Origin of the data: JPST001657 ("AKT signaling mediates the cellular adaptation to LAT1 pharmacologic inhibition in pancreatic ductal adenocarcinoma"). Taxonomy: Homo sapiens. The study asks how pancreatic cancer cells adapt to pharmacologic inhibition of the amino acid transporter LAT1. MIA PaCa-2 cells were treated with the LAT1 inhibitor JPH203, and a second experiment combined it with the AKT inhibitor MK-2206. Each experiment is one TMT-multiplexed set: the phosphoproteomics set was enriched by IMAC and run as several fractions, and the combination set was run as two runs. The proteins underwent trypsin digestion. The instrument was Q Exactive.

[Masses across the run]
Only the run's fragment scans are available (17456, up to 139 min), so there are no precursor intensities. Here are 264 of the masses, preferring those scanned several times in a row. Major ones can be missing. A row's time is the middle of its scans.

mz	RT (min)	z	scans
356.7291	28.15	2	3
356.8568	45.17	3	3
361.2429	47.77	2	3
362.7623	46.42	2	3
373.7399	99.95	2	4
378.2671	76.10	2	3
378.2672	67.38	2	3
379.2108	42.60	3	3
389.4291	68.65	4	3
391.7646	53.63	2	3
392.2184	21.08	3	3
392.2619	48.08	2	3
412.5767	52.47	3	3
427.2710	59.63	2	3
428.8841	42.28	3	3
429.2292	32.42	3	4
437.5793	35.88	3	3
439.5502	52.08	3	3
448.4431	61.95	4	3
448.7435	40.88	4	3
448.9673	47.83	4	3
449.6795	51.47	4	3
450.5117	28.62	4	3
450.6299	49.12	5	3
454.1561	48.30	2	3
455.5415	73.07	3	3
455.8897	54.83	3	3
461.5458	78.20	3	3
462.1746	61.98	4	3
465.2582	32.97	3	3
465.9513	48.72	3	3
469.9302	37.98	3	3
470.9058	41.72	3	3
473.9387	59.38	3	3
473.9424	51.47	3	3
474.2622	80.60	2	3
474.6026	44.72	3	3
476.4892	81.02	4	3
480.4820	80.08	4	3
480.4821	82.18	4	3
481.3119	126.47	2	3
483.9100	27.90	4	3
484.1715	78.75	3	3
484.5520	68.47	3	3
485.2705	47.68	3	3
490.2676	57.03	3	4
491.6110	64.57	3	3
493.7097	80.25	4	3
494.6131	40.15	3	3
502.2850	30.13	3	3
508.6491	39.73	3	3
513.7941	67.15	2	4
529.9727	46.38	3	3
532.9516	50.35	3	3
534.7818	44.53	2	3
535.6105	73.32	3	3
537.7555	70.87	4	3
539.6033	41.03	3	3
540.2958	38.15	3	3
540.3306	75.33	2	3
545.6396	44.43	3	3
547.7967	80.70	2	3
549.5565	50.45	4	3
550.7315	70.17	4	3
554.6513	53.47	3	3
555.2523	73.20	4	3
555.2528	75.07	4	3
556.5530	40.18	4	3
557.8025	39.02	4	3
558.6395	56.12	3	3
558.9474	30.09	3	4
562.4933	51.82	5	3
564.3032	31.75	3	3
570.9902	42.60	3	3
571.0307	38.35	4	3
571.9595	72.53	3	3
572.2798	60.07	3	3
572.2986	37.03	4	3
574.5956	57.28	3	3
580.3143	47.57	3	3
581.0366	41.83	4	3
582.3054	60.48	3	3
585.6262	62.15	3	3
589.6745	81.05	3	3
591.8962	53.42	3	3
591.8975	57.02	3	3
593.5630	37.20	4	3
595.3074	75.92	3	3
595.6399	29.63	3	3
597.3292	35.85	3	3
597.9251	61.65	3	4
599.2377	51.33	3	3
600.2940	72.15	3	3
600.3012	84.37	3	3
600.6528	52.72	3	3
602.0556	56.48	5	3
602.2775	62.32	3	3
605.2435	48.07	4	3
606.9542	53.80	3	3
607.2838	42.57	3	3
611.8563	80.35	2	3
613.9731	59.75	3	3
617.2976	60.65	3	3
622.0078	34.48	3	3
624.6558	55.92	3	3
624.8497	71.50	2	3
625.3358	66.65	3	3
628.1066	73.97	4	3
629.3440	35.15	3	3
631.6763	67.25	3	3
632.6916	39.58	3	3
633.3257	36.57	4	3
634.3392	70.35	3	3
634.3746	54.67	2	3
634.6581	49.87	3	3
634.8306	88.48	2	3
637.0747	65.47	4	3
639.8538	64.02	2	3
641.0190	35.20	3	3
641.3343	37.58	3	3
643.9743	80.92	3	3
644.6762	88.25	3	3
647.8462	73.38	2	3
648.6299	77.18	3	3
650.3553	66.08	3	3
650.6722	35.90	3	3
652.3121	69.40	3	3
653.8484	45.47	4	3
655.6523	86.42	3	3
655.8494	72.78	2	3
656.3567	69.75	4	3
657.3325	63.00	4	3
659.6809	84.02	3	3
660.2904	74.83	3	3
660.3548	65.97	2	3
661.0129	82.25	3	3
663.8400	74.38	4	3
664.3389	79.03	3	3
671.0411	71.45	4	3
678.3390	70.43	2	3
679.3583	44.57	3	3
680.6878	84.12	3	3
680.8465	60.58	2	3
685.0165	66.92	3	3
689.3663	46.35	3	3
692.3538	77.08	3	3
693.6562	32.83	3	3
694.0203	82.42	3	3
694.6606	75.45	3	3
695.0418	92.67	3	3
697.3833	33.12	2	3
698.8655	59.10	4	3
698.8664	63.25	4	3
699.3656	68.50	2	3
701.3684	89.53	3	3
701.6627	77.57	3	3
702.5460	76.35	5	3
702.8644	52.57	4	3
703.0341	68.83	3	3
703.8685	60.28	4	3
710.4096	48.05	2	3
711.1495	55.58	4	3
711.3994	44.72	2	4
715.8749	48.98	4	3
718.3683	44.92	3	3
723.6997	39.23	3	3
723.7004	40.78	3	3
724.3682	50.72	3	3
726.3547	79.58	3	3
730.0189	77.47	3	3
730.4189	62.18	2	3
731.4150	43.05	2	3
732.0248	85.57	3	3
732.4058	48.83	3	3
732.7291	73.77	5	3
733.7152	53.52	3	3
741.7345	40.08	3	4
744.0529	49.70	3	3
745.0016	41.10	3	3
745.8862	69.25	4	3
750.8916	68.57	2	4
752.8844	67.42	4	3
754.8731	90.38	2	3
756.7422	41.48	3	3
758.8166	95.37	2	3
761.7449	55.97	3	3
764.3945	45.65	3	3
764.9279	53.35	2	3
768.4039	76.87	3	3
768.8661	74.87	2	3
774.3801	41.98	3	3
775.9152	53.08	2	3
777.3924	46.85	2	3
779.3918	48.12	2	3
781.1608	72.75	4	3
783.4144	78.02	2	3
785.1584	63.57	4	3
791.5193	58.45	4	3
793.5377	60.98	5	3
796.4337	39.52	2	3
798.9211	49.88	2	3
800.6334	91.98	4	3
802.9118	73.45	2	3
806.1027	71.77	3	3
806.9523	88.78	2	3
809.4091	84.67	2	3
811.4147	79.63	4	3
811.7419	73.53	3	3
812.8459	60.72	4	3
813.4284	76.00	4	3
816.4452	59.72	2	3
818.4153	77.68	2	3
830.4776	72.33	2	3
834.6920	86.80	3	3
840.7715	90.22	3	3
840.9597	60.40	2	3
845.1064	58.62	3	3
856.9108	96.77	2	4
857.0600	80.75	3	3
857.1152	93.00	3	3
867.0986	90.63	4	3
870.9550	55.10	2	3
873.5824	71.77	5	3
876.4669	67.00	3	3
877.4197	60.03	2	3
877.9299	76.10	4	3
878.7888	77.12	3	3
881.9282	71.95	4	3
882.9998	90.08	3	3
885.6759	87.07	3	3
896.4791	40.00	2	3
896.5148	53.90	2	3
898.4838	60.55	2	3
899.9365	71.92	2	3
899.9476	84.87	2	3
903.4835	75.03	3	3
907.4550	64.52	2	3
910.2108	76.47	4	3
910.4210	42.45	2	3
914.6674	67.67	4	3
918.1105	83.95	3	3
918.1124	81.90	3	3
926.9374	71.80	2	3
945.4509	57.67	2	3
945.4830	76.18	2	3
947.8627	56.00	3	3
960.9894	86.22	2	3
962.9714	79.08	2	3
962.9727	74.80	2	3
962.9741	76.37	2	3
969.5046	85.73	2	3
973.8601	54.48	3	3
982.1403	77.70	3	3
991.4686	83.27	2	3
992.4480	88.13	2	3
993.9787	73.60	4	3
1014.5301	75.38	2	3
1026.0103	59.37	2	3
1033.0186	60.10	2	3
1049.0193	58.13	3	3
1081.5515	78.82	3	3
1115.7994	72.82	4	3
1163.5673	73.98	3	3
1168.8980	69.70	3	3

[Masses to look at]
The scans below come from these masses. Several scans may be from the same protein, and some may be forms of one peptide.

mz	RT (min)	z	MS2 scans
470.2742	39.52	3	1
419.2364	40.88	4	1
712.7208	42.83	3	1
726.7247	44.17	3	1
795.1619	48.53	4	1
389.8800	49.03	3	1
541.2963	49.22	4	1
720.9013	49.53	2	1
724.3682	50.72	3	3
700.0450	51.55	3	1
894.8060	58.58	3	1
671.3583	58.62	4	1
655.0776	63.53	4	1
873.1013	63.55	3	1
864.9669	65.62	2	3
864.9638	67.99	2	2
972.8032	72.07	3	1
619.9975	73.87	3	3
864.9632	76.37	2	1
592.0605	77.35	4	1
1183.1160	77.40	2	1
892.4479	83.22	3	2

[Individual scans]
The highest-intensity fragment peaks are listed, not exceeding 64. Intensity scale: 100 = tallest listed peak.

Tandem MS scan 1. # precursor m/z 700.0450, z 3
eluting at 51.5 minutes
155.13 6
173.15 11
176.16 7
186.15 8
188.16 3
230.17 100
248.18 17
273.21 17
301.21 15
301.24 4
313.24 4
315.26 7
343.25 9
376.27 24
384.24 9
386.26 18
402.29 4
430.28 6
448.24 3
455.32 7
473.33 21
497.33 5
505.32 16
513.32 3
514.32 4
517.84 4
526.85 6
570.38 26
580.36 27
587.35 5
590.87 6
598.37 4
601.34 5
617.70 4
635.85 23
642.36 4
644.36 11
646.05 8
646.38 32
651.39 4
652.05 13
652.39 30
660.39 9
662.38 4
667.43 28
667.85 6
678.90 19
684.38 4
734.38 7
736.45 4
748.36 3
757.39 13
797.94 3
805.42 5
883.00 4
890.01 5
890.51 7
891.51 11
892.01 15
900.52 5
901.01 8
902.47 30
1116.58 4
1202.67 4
Possible sequences:
  [+229.1629]-AM[+15.9949]LT[+79.9663]PK[+229.1629]PAGGDEK[+229.1629]	99%
Peak assignments: whole tag = 230.17, a1+ = 273.21, b1+ = 301.21, y1+ = 376.27, b2-CH4SO+ = 384.24, b2+ = 448.24, b3-CH4SO+ = 497.33, y2+ = 505.32, b4-H3PO4+ = 644.36, y9++ = 678.90, y5+ = 734.38, y6+ = 805.42, y7+ = 902.47

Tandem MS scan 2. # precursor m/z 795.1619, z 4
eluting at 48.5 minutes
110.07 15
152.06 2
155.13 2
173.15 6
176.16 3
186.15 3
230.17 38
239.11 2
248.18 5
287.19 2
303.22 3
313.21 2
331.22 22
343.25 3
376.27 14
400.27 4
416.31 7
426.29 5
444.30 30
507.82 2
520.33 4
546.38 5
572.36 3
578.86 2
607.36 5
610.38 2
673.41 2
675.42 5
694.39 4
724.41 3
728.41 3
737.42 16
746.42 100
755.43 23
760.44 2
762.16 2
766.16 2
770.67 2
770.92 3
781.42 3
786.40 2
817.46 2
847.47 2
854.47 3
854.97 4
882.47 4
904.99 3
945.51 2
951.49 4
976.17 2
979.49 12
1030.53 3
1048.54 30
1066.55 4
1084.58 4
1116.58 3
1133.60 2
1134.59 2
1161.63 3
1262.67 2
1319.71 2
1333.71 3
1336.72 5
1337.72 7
Possible sequences:
  [+229.1629]-LTQTSGQSTHTHK[+229.1629]EPAS[+79.9663]GDEGIK[+229.1629] selected as M+1	95%
Peak assignments: immonium H = 110.07, whole tag = 230.17, b1+ = 343.25, y1+ = 376.27, a2+ = 416.31, b2-H2O+ = 426.29, b2+ = 444.30, y3+ = 546.38, b3+ = 572.36, b4+ = 673.41, y4+ = 675.42, b5+ = 760.44, b6+ = 817.46, y6+ = 847.47, y12-H3PO4++ = 854.47, y12-H3PO4++ M+1 = 854.97, y13-H3PO4++ = 904.99, b7+ = 945.51, y9-H3PO4+ = 1084.58, b9-NH3+ = 1116.58, b9+ = 1133.60, b9+ M+1 = 1134.59

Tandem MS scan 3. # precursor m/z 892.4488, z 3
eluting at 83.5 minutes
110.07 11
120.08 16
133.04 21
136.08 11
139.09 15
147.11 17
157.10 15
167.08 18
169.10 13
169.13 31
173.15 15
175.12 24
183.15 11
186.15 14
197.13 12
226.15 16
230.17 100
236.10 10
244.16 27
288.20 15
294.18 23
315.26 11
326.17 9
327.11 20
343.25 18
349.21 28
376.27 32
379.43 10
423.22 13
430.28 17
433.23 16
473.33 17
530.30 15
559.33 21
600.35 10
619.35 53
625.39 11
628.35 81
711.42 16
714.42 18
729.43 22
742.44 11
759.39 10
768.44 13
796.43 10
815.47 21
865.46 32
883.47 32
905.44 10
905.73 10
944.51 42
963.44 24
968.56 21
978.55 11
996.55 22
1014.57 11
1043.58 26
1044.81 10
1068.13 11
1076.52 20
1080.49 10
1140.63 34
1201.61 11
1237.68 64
Possible sequences:
  [+229.1629]-LSES[+79.9663]PASLPSC[+57.0215]PPVETALINQR	99%
Peak assignments: immonium C(cam) = 133.04, int PA = 169.10, int PV-CO = 169.13, y1+ = 175.12, int PV = 197.13, whole tag = 230.17, int PPV = 294.18, a1+ = 315.26, int PVE = 326.17, b1+ = 343.25, int PPVE = 423.22, b2+ = 430.28, y4+ = 530.30, b3+ = 559.33, y11++ = 619.35, b4-H3PO4+ = 628.35, y6+ = 714.42, b6-H3PO4+ = 796.43, y7+ = 815.47, b7-H3PO4+ = 883.47, y8+ = 944.51, b7-H2O+ = 963.44, b8-H3PO4+ = 996.55, y9+ = 1043.58, b8-H2O+ = 1076.52, y10+ = 1140.63, y11+ = 1237.68

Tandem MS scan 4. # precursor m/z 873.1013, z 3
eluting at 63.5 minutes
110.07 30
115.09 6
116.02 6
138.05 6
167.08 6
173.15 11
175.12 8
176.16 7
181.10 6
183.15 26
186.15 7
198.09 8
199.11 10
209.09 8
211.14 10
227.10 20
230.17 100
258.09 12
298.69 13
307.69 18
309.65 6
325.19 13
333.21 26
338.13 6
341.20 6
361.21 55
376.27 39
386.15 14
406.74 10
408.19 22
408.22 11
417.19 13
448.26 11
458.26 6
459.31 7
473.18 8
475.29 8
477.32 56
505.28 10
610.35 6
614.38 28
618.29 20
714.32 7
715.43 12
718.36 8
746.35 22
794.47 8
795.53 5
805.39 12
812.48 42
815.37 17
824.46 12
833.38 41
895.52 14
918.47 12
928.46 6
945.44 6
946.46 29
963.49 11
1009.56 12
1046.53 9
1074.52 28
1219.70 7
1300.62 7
Possible sequences:
  [+229.1629]-MPC[+57.0215]QSLQPEPINT[+79.9663]PTHTK[+229.1629]	99%
Peak assignments: immonium H = 110.07, int PT-H2O = 181.10, int PI-CO = 183.15, int PT = 199.11, int PE-H2O = 209.09, int PI = 211.14, int PE = 227.10, whole tag = 230.17, int PC[+57.0215] = 258.09, y3-H2O++ = 298.69, y3++ = 307.69, int PIN = 325.19, a1+ = 333.21, b1+ = 361.21, y1+ = 376.27, int PC[+57.0215]Q = 386.15, y5++ = 406.74, y6-H3PO4++ = 448.26, b2+ = 458.26, y2-H2O+ = 459.31, int PC[+57.0215]QS = 473.18, y2+ = 477.32, y7-H3PO4++ = 505.28, y9-H3PO4++ = 610.35, y3+ = 614.38, b3+ = 618.29, int PC[+57.0215]QSLQ = 714.32, y4+ = 715.43, a4+ = 718.36, b4+ = 746.35, y5-H2O+ = 794.47, a5+ = 805.39, y5+ = 812.48, b5-H2O+ = 815.37, b5+ = 833.38, y6-H3PO4+ = 895.52, a6+ = 918.47, b6-H2O+ = 928.46, b6+ = 946.46, y7-H3PO4+ = 1009.56, a7+ = 1046.53, b7+ = 1074.52, y9-H3PO4+ = 1219.70, b9+ = 1300.62

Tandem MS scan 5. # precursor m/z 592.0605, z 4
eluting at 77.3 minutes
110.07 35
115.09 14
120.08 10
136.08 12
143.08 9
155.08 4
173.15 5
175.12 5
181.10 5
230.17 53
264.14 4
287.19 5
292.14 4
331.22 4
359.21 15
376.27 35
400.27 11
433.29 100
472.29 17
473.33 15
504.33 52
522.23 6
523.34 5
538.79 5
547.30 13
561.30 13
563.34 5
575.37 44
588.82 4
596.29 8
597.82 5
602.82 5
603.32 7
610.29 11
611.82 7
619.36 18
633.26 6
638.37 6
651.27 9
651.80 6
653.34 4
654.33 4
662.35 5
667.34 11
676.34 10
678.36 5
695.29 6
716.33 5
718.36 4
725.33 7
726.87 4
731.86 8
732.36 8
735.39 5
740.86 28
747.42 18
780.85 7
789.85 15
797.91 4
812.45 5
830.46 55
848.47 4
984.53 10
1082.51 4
Possible sequences:
  [+229.1629]-ELFQT[+79.9663]PGHTEELVAAGK[+229.1629]	99%
Peak assignments: immonium H = 110.07, int AA-CO = 115.09, immonium F = 120.08, int AA = 143.08, int PG = 155.08, whole tag = 230.17, int PGH = 292.14, a1+ = 331.22, b1+ = 359.21, y1+ = 376.27, y2+ = 433.29, b2+ = 472.29, y3+ = 504.33, int PGHTE = 522.23, b8-H3PO4++ = 561.30, y4+ = 575.37, b8++ = 610.29, b9-H3PO4++ = 611.82, b3+ = 619.36, int PGHTEE = 651.27, b9-H2O++ = 651.80, b10-H3PO4++ = 676.34, b10-H2O++ = 716.33, b10++ = 725.33, b11-H3PO4++ = 740.86, b4+ = 747.42, b11-H2O++ = 780.85, b11++ = 789.85, b5-H3PO4+ = 830.46, b7-H3PO4+ = 984.53, b7+ = 1082.51

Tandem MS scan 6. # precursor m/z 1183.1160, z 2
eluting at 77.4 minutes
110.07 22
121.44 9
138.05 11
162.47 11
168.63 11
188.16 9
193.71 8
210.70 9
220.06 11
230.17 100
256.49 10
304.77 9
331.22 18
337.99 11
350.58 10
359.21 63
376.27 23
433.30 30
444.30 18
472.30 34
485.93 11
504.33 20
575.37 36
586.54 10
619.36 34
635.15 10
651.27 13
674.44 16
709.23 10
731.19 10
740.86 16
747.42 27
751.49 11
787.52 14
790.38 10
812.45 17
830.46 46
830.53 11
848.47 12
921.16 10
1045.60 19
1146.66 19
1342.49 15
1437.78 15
The same neutral mass as scan 5, at another charge and at about the same time. The peaks in common include scan 5's b1+, b2+, b3+, b4+, y1+, y2+, y3+ and y4+.
Possible sequences:
  [+229.1629]-ELFQT[+79.9663]PGHTEELVAAGK[+229.1629]	95%
Peak assignments: immonium H = 110.07, whole tag = 230.17, a1+ = 331.22, b1+ = 359.21, y1+ = 376.27, y2+ = 433.30, a2+ = 444.30, b2+ = 472.30, y3+ = 504.33, y4+ = 575.37, b3+ = 619.36, int PGHTEE = 651.27, y5+ = 674.44, b11-H3PO4++ = 740.86, b4+ = 747.42, y6+ = 787.52, b5-H3PO4+ = 830.46, y8+ = 1045.60, y9+ = 1146.66, y12+ = 1437.78

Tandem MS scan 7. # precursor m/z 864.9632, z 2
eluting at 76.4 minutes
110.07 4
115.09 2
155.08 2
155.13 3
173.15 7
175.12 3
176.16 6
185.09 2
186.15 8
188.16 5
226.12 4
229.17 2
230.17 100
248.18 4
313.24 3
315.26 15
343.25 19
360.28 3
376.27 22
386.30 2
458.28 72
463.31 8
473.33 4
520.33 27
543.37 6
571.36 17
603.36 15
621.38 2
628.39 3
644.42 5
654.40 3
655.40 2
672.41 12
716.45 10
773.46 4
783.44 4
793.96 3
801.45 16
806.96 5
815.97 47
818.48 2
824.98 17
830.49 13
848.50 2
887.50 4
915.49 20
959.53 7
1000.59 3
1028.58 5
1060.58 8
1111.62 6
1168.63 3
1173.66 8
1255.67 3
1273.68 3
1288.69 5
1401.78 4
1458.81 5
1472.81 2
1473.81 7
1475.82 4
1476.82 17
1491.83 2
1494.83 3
Possible sequences:
  [+229.1629]-LDLTENLT[+79.9663]GSK[+229.1629]	99%
Peak assignments: whole tag = 230.17, a1+ = 315.26, b1+ = 343.25, y1+ = 376.27, b2+ = 458.28, y2+ = 463.31, y3+ = 520.33, a3+ = 543.37, b3+ = 571.36, y4-H3PO4+ = 603.36, a4+ = 644.42, b4-H2O+ = 654.40, b4+ = 672.41, y5-H3PO4+ = 716.45, a5+ = 773.46, b5-H2O+ = 783.44, b5+ = 801.45, precursor-H3PO4++ = 815.97, y6-H3PO4+ = 830.49, a6+ = 887.50, b6+ = 915.49, y7-H3PO4+ = 959.53, a7+ = 1000.59, b7+ = 1028.58, y8-H3PO4+ = 1060.58, b8-H3PO4+ = 1111.62, b9-H3PO4+ = 1168.63, y9-H3PO4+ = 1173.66, b10-H3PO4+ = 1255.67, y10-H3PO4+ = 1288.69

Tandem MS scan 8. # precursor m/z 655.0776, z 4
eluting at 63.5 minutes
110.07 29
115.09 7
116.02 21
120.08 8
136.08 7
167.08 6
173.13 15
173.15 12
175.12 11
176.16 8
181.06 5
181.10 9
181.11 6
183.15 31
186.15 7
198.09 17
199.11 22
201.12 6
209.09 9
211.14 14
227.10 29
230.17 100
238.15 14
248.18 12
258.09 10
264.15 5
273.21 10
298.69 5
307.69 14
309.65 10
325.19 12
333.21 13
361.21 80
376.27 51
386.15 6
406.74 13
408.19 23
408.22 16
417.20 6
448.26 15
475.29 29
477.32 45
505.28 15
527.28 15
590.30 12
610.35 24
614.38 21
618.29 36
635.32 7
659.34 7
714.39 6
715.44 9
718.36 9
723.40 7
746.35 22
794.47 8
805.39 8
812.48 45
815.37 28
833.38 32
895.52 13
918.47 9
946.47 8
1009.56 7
The same neutral mass as scan 4, at another charge and at about the same time. The peaks in common include that scan's b5+, b6+, y1+, y2+, y3+, y3++, y5+ and y5++.
Possible sequences:
  [+229.1629]-MPC[+57.0215]QSLQPEPINT[+79.9663]PTHTK[+229.1629]	99%
Peak assignments: immonium H = 110.07, int SL-CO = 173.13, int PT-H2O = 181.10, int PI-CO = 183.15, int PT = 199.11, int SL = 201.12, int PE-H2O = 209.09, int PI = 211.14, int PE = 227.10, whole tag = 230.17, int PC[+57.0215] = 258.09, y3-H2O++ = 298.69, y3++ = 307.69, int PIN = 325.19, a1+ = 333.21, b1+ = 361.21, y1+ = 376.27, int PC[+57.0215]Q = 386.15, y5++ = 406.74, y6-H3PO4++ = 448.26, y2+ = 477.32, y7-H3PO4++ = 505.28, a3+ = 590.30, y9-H3PO4++ = 610.35, y3+ = 614.38, b3+ = 618.29, y9++ = 659.34, a4+ = 718.36, y11-H3PO4++ = 723.40, b4+ = 746.35, y5-H2O+ = 794.47, a5+ = 805.39, y5+ = 812.48, b5-H2O+ = 815.37, b5+ = 833.38, y6-H3PO4+ = 895.52, a6+ = 918.47, b6+ = 946.47, y7-H3PO4+ = 1009.56

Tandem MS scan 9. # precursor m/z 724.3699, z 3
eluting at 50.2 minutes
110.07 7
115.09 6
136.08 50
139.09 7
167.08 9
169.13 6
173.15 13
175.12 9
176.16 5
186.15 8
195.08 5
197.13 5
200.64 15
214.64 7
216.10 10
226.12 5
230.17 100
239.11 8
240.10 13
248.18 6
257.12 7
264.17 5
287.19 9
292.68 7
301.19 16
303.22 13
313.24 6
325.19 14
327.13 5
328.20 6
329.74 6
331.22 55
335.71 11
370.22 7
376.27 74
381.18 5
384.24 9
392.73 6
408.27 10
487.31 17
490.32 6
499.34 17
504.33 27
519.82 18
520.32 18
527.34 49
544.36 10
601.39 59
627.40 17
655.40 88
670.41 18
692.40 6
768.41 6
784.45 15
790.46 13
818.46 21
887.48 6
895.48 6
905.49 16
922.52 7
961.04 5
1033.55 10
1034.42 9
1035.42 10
Possible sequences:
  [+229.1629]-TPVQYSQQQNS[+79.9663]PQK[+229.1629]	99%
Peak assignments: immonium Y = 136.08, int PV-CO = 169.13, int PV = 197.13, int SQ = 216.10, int PQ = 226.12, whole tag = 230.17, int QQ = 257.12, y3-NH3++ = 292.68, y3++ = 301.19, a1+ = 303.22, int PVQ = 325.19, b1+ = 331.22, y4-H3PO4++ = 335.71, y1+ = 376.27, y5-H3PO4++ = 392.73, y2-NH3+ = 487.31, a3+ = 499.34, y2+ = 504.33, b3+ = 527.34, y3+ = 601.39, a4+ = 627.40, b4+ = 655.40, y4-H3PO4+ = 670.41, y5-H3PO4+ = 784.45, a5+ = 790.46, b5+ = 818.46, b6-H2O+ = 887.48, b6+ = 905.49, b7+ = 1033.55

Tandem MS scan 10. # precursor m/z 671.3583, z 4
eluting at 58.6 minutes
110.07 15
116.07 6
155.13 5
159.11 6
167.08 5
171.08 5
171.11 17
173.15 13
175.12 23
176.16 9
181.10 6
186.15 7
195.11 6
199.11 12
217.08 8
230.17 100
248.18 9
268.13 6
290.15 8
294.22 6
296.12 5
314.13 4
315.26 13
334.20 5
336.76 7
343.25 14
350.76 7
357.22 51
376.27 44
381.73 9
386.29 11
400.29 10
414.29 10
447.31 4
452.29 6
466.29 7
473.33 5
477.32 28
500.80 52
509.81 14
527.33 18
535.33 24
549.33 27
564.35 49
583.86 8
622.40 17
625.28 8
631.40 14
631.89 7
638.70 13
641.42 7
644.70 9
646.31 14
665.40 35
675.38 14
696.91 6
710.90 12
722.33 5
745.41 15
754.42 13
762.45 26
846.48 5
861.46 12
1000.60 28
Possible sequences:
  [+229.1629]-IAC[+57.0215]K[+229.1629]S[+79.9663]PPPESVDTPTSTK[+229.1629]	99%
Peak assignments: int TP-CO = 171.11, int TP-H2O = 181.10, int PP = 195.11, int TP = 199.11, int ES = 217.08, whole tag = 230.17, int PES-H2O = 296.12, int PES = 314.13, a1+ = 315.26, b1+ = 343.25, y1+ = 376.27, y5++ = 381.73, a2+ = 386.29, b2+ = 414.29, b4++ = 466.29, y2+ = 477.32, b5-H3PO4++ = 500.80, b6-H3PO4++ = 549.33, y3+ = 564.35, int PPESVD = 625.28, y4+ = 665.40, b9-H3PO4++ = 710.90, b10-H3PO4++ = 754.42, y5+ = 762.45, y6-NH3+ = 846.48, b12-H3PO4++ = 861.46, b5-H3PO4+ = 1000.60

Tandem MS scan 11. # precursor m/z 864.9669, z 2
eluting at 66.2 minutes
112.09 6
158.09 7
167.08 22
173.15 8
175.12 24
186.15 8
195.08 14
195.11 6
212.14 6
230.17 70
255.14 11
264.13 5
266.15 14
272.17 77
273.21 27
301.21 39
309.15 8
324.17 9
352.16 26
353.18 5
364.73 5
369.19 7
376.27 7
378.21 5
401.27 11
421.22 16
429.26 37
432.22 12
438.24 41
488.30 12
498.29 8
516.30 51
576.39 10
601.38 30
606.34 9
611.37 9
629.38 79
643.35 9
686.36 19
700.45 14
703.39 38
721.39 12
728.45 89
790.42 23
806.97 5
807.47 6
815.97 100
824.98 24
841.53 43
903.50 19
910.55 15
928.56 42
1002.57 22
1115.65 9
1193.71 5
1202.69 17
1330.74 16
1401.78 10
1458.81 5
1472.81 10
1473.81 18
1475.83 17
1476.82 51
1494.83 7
Possible sequences:
  [+229.1629]-AQSLVISPPAPS[+79.9663]PR	99%
Peak assignments: immonium R-NH3 = 112.09, y1-NH3+ = 158.09, y1+ = 175.12, int PP = 195.11, whole tag = 230.17, y2-NH3+ = 255.14, int PPA = 266.15, y2+ = 272.17, a1+ = 273.21, b1+ = 301.21, int SPPA = 353.18, a2+ = 401.27, b2+ = 429.26, y4-H3PO4+ = 438.24, a3+ = 488.30, b3-H2O+ = 498.29, b3+ = 516.30, a4+ = 601.38, y6-H3PO4+ = 606.34, b4-H2O+ = 611.37, b4+ = 629.38, a5+ = 700.45, y7-H3PO4+ = 703.39, b5+ = 728.45, y8-H3PO4+ = 790.42, precursor-H3PO4++ = 815.97, b6+ = 841.53, y9-H3PO4+ = 903.50, b7-H2O+ = 910.55, b7+ = 928.56, y10-H3PO4+ = 1002.57, y11-H3PO4+ = 1115.65, b10+ = 1193.71, y12-H3PO4+ = 1202.69, y13-H3PO4+ = 1330.74

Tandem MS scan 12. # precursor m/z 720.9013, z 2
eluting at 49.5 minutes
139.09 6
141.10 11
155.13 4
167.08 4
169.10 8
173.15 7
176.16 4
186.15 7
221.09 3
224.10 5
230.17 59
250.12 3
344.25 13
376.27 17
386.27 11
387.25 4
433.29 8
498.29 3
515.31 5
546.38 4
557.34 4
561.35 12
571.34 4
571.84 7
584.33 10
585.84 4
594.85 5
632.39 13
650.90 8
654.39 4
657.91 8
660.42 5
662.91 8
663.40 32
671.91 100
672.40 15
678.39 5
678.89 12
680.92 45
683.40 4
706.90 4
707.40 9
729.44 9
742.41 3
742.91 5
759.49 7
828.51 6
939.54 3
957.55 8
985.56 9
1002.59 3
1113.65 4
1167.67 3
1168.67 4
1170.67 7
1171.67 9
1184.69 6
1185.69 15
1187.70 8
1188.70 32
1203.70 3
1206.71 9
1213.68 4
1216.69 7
Possible sequences:
  [+229.1629]-RES[+79.9663]VNLGK[+229.1629]	99%
Peak assignments: whole tag = 230.17, y1+ = 376.27, b1+ = 386.27, y2+ = 433.29, b2-NH3+ = 498.29, b2+ = 515.31, y3+ = 546.38, b3-H3PO4+ = 584.33, y4+ = 660.42, precursor-H3PO4++ = 671.91, b4-H3PO4+ = 683.40, y5+ = 759.49, y6-H3PO4+ = 828.51, y7-H3PO4+ = 957.55

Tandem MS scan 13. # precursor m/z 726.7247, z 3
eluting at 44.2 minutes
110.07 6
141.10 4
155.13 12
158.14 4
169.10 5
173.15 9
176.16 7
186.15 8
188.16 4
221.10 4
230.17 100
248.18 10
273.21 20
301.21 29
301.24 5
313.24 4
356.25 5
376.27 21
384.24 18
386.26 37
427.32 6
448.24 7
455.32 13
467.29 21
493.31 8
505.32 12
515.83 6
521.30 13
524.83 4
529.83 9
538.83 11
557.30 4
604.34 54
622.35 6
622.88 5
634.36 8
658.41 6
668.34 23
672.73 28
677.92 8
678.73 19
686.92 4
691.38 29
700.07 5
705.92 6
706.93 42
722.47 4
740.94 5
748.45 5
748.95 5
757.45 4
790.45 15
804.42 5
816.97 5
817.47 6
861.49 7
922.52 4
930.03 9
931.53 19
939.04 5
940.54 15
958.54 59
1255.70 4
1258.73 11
Possible sequences:
  [+229.1629]-AM[+15.9949]HT[+79.9663]PK[+229.1629]PAVGEEK[+229.1629]	99%
Peak assignments: immonium H = 110.07, whole tag = 230.17, a1+ = 273.21, b1+ = 301.21, y1+ = 376.27, b2-CH4SO+ = 384.24, b2+ = 448.24, y2+ = 505.32, b3-CH4SO+ = 521.30, a3+ = 557.30, y3+ = 634.36, y8++ = 658.41, b4-H3PO4+ = 668.34, y4+ = 691.38, y9++ = 706.93, int PK[+229.1629]PAV = 722.47, y10-H3PO4++ = 748.45, y10-H3PO4++ M+1 = 748.95, y5+ = 790.45, y6+ = 861.49, y7+ = 958.54

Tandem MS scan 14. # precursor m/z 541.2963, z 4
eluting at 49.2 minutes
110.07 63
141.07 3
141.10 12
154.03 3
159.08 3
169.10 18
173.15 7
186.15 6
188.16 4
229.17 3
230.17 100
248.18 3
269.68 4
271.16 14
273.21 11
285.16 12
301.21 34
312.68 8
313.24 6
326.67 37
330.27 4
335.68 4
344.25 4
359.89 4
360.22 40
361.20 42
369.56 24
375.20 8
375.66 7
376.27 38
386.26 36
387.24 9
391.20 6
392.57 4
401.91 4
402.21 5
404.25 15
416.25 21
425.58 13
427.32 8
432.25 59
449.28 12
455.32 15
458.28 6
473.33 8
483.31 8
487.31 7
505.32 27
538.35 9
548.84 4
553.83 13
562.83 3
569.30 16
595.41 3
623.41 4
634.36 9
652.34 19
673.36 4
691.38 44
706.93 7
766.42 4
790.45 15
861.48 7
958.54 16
Compared with scan 13, this peptide measures about 16.00 Da lighter. The peaks in common include scan 13's y1+, y2+, y3+, y4+, y5+, y6+, y7+ and y9++. Shifted by that mass: scan 13's b2+ to 432.25.
Possible sequences:
  [+229.1629]-AMHT[+79.9663]PK[+229.1629]PAVGEEK[+229.1629]	99%
Peak assignments: immonium H = 110.07, int PA-CO = 141.10, int PA = 169.10, whole tag = 230.17, a1+ = 273.21, b3++ = 285.16, b1+ = 301.21, b4-H3PO4++ = 326.67, b5-H3PO4++ = 375.20, b4++ = 375.66, y1+ = 376.27, b6+++ = 402.21, a2+ = 404.25, int PK[+229.1629]-CO = 427.32, b2+ = 432.25, int PK[+229.1629] = 455.32, y2-H2O+ = 487.31, y2+ = 505.32, b6-H3PO4++ = 553.83, b3+ = 569.30, int PK[+229.1629]PA = 623.41, y3+ = 634.36, b4-H3PO4+ = 652.34, y4+ = 691.38, y9++ = 706.93, y5+ = 790.45, y6+ = 861.48, y7+ = 958.54

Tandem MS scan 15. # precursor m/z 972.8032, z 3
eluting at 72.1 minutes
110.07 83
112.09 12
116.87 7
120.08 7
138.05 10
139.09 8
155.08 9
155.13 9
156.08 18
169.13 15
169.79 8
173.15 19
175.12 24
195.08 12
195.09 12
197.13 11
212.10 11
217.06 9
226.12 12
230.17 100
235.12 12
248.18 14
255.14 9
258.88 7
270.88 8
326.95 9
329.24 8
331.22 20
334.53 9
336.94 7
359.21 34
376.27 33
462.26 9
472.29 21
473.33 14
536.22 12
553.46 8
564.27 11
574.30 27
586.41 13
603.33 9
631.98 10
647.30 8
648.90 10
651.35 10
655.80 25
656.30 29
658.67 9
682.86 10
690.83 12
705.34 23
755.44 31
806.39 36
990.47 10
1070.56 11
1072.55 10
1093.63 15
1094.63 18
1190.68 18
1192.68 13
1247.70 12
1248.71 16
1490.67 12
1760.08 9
Possible sequences:
  [+229.1629]-ESQMTPSHGGS[+79.9663]PVGPPQLPIM[+15.9949]SSLR selected as M+1	85%
  something else	15%
Peak assignments: immonium H = 110.07, immonium R-NH3 = 112.09, y1+ = 175.12, whole tag = 230.17, a1+ = 331.22, b1+ = 359.21, y4+ = 462.26, b8++ = 564.27, b3+ = 574.30, b11-H3PO4++ = 655.80, b11-H3PO4++ M+1 = 656.30, b4+ = 705.34, y7-CH4SO+ = 755.44, b5+ = 806.39, b7+ = 990.47, y10-CH4SO+ = 1093.63, y10-CH4SO+ M+1 = 1094.63, y11-CH4SO+ = 1190.68, y12-CH4SO+ = 1247.70, y12-CH4SO+ M+1 = 1248.71

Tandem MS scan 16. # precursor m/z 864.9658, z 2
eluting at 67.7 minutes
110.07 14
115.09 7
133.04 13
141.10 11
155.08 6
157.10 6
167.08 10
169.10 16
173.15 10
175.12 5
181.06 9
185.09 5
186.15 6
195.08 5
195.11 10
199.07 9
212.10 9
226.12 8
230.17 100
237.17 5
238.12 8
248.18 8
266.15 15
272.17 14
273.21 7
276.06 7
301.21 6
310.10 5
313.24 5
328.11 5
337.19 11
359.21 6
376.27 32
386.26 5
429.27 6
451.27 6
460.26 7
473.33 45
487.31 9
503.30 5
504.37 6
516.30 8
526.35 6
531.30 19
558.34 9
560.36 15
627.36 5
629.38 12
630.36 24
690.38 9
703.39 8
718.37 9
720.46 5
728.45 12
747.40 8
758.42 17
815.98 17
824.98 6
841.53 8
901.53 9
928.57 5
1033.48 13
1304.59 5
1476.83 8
Same precursor as scan 11, but 2 min later. Shared peaks include that scan's b2+, b3+, b4+, b5+, b6+, b7+, y1+ and y2+.
Possible sequences:
  [+229.1629]-AQSLVISPPAPS[+79.9663]PR	98%
Peak assignments: y1+ = 175.12, whole tag = 230.17, y2+ = 272.17, a1+ = 273.21, b1+ = 301.21, b2+ = 429.27, b3+ = 516.30, b4+ = 629.38, y7-H3PO4+ = 703.39, b5+ = 728.45, precursor-H3PO4++ = 815.98, b6+ = 841.53, b7+ = 928.57

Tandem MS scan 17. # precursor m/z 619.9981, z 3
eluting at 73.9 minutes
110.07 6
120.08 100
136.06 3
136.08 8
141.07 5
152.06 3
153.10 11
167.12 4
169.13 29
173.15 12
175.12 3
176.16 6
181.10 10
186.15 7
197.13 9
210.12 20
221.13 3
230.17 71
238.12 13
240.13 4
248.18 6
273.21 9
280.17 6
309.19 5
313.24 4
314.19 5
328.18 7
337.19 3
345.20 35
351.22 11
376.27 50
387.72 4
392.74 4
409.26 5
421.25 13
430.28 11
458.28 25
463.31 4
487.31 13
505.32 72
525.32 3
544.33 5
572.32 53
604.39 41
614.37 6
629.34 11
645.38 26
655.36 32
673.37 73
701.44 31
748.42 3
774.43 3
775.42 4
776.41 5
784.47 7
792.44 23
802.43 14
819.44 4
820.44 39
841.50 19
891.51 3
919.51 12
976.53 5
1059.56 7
Possible sequences:
  [+229.1629]-DINTFVGT[+79.9663]PVEK[+229.1629]	99%
Peak assignments: immonium F = 120.08, int PV-CO = 169.13, int PV = 197.13, whole tag = 230.17, b1+ = 345.20, y4++ = 351.22, y1+ = 376.27, y5-H3PO4++ = 392.74, y6-H3PO4++ = 421.25, a2+ = 430.28, b2+ = 458.28, y2-H2O+ = 487.31, y2+ = 505.32, a3+ = 544.33, b3+ = 572.32, y3+ = 604.39, a4+ = 645.38, b4-H2O+ = 655.36, b4+ = 673.37, y4+ = 701.44, y5-H3PO4+ = 784.47, a5+ = 792.44, b5-H2O+ = 802.43, b5+ = 820.44, y6-H3PO4+ = 841.50, a6+ = 891.51, b6+ = 919.51, b7+ = 976.53, b8-H3PO4+ = 1059.56

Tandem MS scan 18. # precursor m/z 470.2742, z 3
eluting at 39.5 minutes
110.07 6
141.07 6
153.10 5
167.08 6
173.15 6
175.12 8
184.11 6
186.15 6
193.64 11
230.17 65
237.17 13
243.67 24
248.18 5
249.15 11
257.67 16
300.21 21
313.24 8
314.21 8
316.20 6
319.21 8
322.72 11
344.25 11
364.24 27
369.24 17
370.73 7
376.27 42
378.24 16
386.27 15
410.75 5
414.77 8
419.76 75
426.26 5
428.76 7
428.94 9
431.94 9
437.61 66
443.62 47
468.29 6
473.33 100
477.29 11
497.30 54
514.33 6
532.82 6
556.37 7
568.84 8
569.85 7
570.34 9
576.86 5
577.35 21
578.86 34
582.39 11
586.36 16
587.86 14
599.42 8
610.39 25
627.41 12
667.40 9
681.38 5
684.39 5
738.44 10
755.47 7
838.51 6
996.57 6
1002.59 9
Possible sequences:
  [+229.1629]-RQLQT[+79.9663]PK[+229.1629]	99%
Peak assignments: b1++ = 193.64, whole tag = 230.17, y2++ = 237.17, b2-NH3++ = 249.15, b2++ = 257.67, b3++ = 314.21, y1+ = 376.27, b4++ = 378.24, b1+ = 386.27, b5-H3PO4++ = 419.76, precursor-H3PO4+++ = 437.61, b6-H3PO4++ = 468.29, y2+ = 473.33, b2-NH3+ = 497.30, b2+ = 514.33, y3-H3PO4+ = 556.37, a3+ = 599.42, b3-NH3+ = 610.39, b3+ = 627.41, b4-NH3+ = 738.44, b4+ = 755.47, b5-H3PO4+ = 838.51

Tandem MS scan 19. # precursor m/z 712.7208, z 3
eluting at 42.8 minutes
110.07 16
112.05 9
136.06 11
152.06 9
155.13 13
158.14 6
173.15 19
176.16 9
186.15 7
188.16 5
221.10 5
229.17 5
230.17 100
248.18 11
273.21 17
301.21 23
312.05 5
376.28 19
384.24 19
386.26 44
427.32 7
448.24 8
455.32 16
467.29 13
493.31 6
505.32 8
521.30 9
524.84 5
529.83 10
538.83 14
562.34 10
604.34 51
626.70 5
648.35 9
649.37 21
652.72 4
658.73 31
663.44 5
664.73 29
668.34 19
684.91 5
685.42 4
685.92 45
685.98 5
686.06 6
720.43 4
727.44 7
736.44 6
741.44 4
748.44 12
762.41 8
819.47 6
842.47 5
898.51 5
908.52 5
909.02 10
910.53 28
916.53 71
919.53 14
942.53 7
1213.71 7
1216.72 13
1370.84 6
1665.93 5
Possible sequences:
  [+229.1629]-AM[+15.9949]HT[+79.9663]PK[+229.1629]PAVSGEK[+229.1629]	99%
Peak assignments: immonium H = 110.07, whole tag = 230.17, a1+ = 273.21, b1+ = 301.21, y1+ = 376.28, b2-CH4SO+ = 384.24, b2+ = 448.24, y2+ = 505.32, b3-CH4SO+ = 521.30, y3+ = 562.34, y4+ = 649.37, b4-H3PO4+ = 668.34, y9++ = 685.92, y10-H3PO4++ = 727.44, y5+ = 748.44, y6+ = 819.47, y7-H2O+ = 898.51, y7+ = 916.53, y9+ = 1370.84

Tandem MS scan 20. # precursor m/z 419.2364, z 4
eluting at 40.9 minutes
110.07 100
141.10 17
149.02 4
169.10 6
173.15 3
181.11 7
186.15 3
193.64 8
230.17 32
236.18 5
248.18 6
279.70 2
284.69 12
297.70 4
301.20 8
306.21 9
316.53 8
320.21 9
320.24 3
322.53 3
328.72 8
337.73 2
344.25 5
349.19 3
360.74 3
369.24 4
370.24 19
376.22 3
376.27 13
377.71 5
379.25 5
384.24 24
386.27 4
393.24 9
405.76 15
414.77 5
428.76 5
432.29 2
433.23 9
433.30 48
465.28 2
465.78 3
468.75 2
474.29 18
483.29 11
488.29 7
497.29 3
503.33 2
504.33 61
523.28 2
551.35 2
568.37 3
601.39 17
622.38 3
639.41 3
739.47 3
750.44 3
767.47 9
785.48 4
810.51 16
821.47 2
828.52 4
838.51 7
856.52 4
Possible sequences:
  [+229.1629]-RLS[+79.9663]AQAHPAGK[+229.1629]	99%
Peak assignments: immonium H = 110.07, int PA-CO = 141.10, int PA = 169.10, b1++ = 193.64, whole tag = 230.17, b3-H3PO4++ = 284.69, y4++ = 301.20, b4-H3PO4++ = 320.21, y1+ = 376.27, b5-H3PO4++ = 384.24, b1+ = 386.27, b5++ = 433.23, y2+ = 433.30, b6++ = 468.75, b7-H3PO4++ = 488.29, y3+ = 504.33, b3-H3PO4+ = 568.37, y4+ = 601.39, b4-H3PO4+ = 639.41, b5-H3PO4+ = 767.47, b6-H3PO4+ = 838.51

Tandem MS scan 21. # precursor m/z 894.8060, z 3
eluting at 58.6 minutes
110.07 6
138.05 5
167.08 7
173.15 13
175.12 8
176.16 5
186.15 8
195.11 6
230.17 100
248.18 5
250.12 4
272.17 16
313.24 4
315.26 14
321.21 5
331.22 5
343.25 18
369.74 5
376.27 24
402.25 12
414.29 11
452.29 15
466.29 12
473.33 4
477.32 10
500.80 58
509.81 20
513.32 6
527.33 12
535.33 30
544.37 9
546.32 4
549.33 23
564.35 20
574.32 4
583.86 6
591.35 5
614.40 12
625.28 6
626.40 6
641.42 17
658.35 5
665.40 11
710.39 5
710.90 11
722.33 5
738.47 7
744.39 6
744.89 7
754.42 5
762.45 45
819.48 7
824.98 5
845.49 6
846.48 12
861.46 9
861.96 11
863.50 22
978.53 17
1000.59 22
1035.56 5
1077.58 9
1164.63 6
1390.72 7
Same neutral mass as scan 10, at another charge and at about the same time. Shared peaks include that scan's b1+, b2+, b4++, y1+, y2+, y3+, y4+ and y5+.
Possible sequences:
  [+229.1629]-IAC[+57.0215]K[+229.1629]S[+79.9663]PPPESVDTPTSTK[+229.1629]	99%
Peak assignments: int PP = 195.11, whole tag = 230.17, a1+ = 315.26, b1+ = 343.25, y1+ = 376.27, b2+ = 414.29, b4++ = 466.29, y2+ = 477.32, b5-H3PO4++ = 500.80, a3+ = 546.32, b6-H3PO4++ = 549.33, y3+ = 564.35, b3+ = 574.32, int PPESVD = 625.28, y4+ = 665.40, b9-H3PO4++ = 710.90, y12++ = 744.39, y12++ M+1 = 744.89, b10-H3PO4++ = 754.42, y5+ = 762.45, y6-H2O+ = 845.49, b12-H3PO4++ = 861.46, b12-H3PO4++ M+1 = 861.96, y6+ = 863.50, y7+ = 978.53, b5-H3PO4+ = 1000.59, y9+ = 1164.63, y11+ = 1390.72

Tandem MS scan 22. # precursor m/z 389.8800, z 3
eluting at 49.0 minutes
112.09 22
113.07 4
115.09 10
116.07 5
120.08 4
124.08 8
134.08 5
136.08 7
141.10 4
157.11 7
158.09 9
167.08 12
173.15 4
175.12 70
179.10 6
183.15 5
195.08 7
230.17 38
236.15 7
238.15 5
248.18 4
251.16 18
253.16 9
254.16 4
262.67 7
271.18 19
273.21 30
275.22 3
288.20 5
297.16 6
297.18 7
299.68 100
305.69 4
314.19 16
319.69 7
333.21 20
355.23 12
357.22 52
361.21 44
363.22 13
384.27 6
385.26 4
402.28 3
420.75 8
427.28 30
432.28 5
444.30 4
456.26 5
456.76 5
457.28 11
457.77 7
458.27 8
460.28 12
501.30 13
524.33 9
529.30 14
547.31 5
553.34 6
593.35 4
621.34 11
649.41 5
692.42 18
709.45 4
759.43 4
Possible sequences:
  [+229.1629]-MVS[+79.9663]PLRR	99%
Peak assignments: immonium R-NH3 = 112.09, y1-H2O+ = 157.11, y1-NH3+ = 158.09, y1+ = 175.12, whole tag = 230.17, y4-NH3++ = 262.67, y4++ = 271.18, y5-H3PO4++ = 305.69, y2-NH3+ = 314.19, a1+ = 333.21, y6-H3PO4++ = 355.23, precursor-H3PO4+++ = 357.22, b1+ = 361.21, y3-NH3+ = 427.28, a2+ = 432.28, y3+ = 444.30, b2+ = 460.28, y4-NH3+ = 524.33, b3-H3PO4+ = 529.30, y6-H3PO4+ = 709.45

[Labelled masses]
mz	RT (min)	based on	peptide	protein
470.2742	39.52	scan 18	[+229.1629]-RQLQT[+79.9663]PK[+229.1629]	MKI67
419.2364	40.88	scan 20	[+229.1629]-RLS[+79.9663]AQAHPAGK[+229.1629]	ATG2A
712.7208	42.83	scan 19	[+229.1629]-AM[+15.9949]HT[+79.9663]PK[+229.1629]PAVSGEK[+229.1629]	MKI67
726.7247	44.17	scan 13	[+229.1629]-AM[+15.9949]HT[+79.9663]PK[+229.1629]PAVGEEK[+229.1629]	MKI67
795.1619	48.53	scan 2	[+229.1629]-LTQTSGQSTHTHK[+229.1629]EPAS[+79.9663]GDEGIK[+229.1629] selected as M+1	MKI67
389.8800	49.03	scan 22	[+229.1629]-MVS[+79.9663]PLRR	CRTC2
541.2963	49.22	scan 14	[+229.1629]-AMHT[+79.9663]PK[+229.1629]PAVGEEK[+229.1629]	MKI67
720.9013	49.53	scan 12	[+229.1629]-RES[+79.9663]VNLGK[+229.1629]	MKI67
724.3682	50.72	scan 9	[+229.1629]-TPVQYSQQQNS[+79.9663]PQK[+229.1629]	MKI67
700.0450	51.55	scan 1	[+229.1629]-AM[+15.9949]LT[+79.9663]PK[+229.1629]PAGGDEK[+229.1629]	MKI67
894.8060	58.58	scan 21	[+229.1629]-IAC[+57.0215]K[+229.1629]S[+79.9663]PPPESVDTPTSTK[+229.1629]	MKI67
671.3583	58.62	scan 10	[+229.1629]-IAC[+57.0215]K[+229.1629]S[+79.9663]PPPESVDTPTSTK[+229.1629]	MKI67
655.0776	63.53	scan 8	[+229.1629]-MPC[+57.0215]QSLQPEPINT[+79.9663]PTHTK[+229.1629]	MKI67
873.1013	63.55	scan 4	[+229.1629]-MPC[+57.0215]QSLQPEPINT[+79.9663]PTHTK[+229.1629]	MKI67
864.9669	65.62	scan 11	[+229.1629]-AQSLVISPPAPS[+79.9663]PR	MKI67
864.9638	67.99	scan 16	[+229.1629]-AQSLVISPPAPS[+79.9663]PR	MKI67
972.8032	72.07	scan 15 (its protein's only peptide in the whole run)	[+229.1629]-ESQMTPSHGGS[+79.9663]PVGPPQLPIM[+15.9949]SSLR selected as M+1	BRPF1 (rests on one peptide)
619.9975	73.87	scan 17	[+229.1629]-DINTFVGT[+79.9663]PVEK[+229.1629]	MKI67
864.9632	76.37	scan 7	[+229.1629]-LDLTENLT[+79.9663]GSK[+229.1629]	MKI67
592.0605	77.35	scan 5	[+229.1629]-ELFQT[+79.9663]PGHTEELVAAGK[+229.1629]	MKI67
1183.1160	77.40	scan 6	[+229.1629]-ELFQT[+79.9663]PGHTEELVAAGK[+229.1629]	MKI67
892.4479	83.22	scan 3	[+229.1629]-LSES[+79.9663]PASLPSC[+57.0215]PPVETALINQR	ATG2A

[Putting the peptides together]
- Scans 1, 2, 4, 5, 6, 7, 8, 9, 10, 11, 12, 13, 14, 16, 17, 18, 19 and 21: 13 peptides of Proliferation marker protein Ki-67 (MKI67, P46013). These scans cover residues 347-360, 372-379, 573-586, 1005-1022, 1127-1144, 1173-1185, 1209-1215, 1229-1245, 1320-1330, 1537-1549, 1781-1793, 1916-1927 and 2622-2644 of its 3256 residues.
- Scans 3 and 20: 2 peptides of Autophagy-related protein 2 homolog A (ATG2A, Q2TAZ0). These scans cover residues 401-411 and 1260-1281 of its 1938 residues.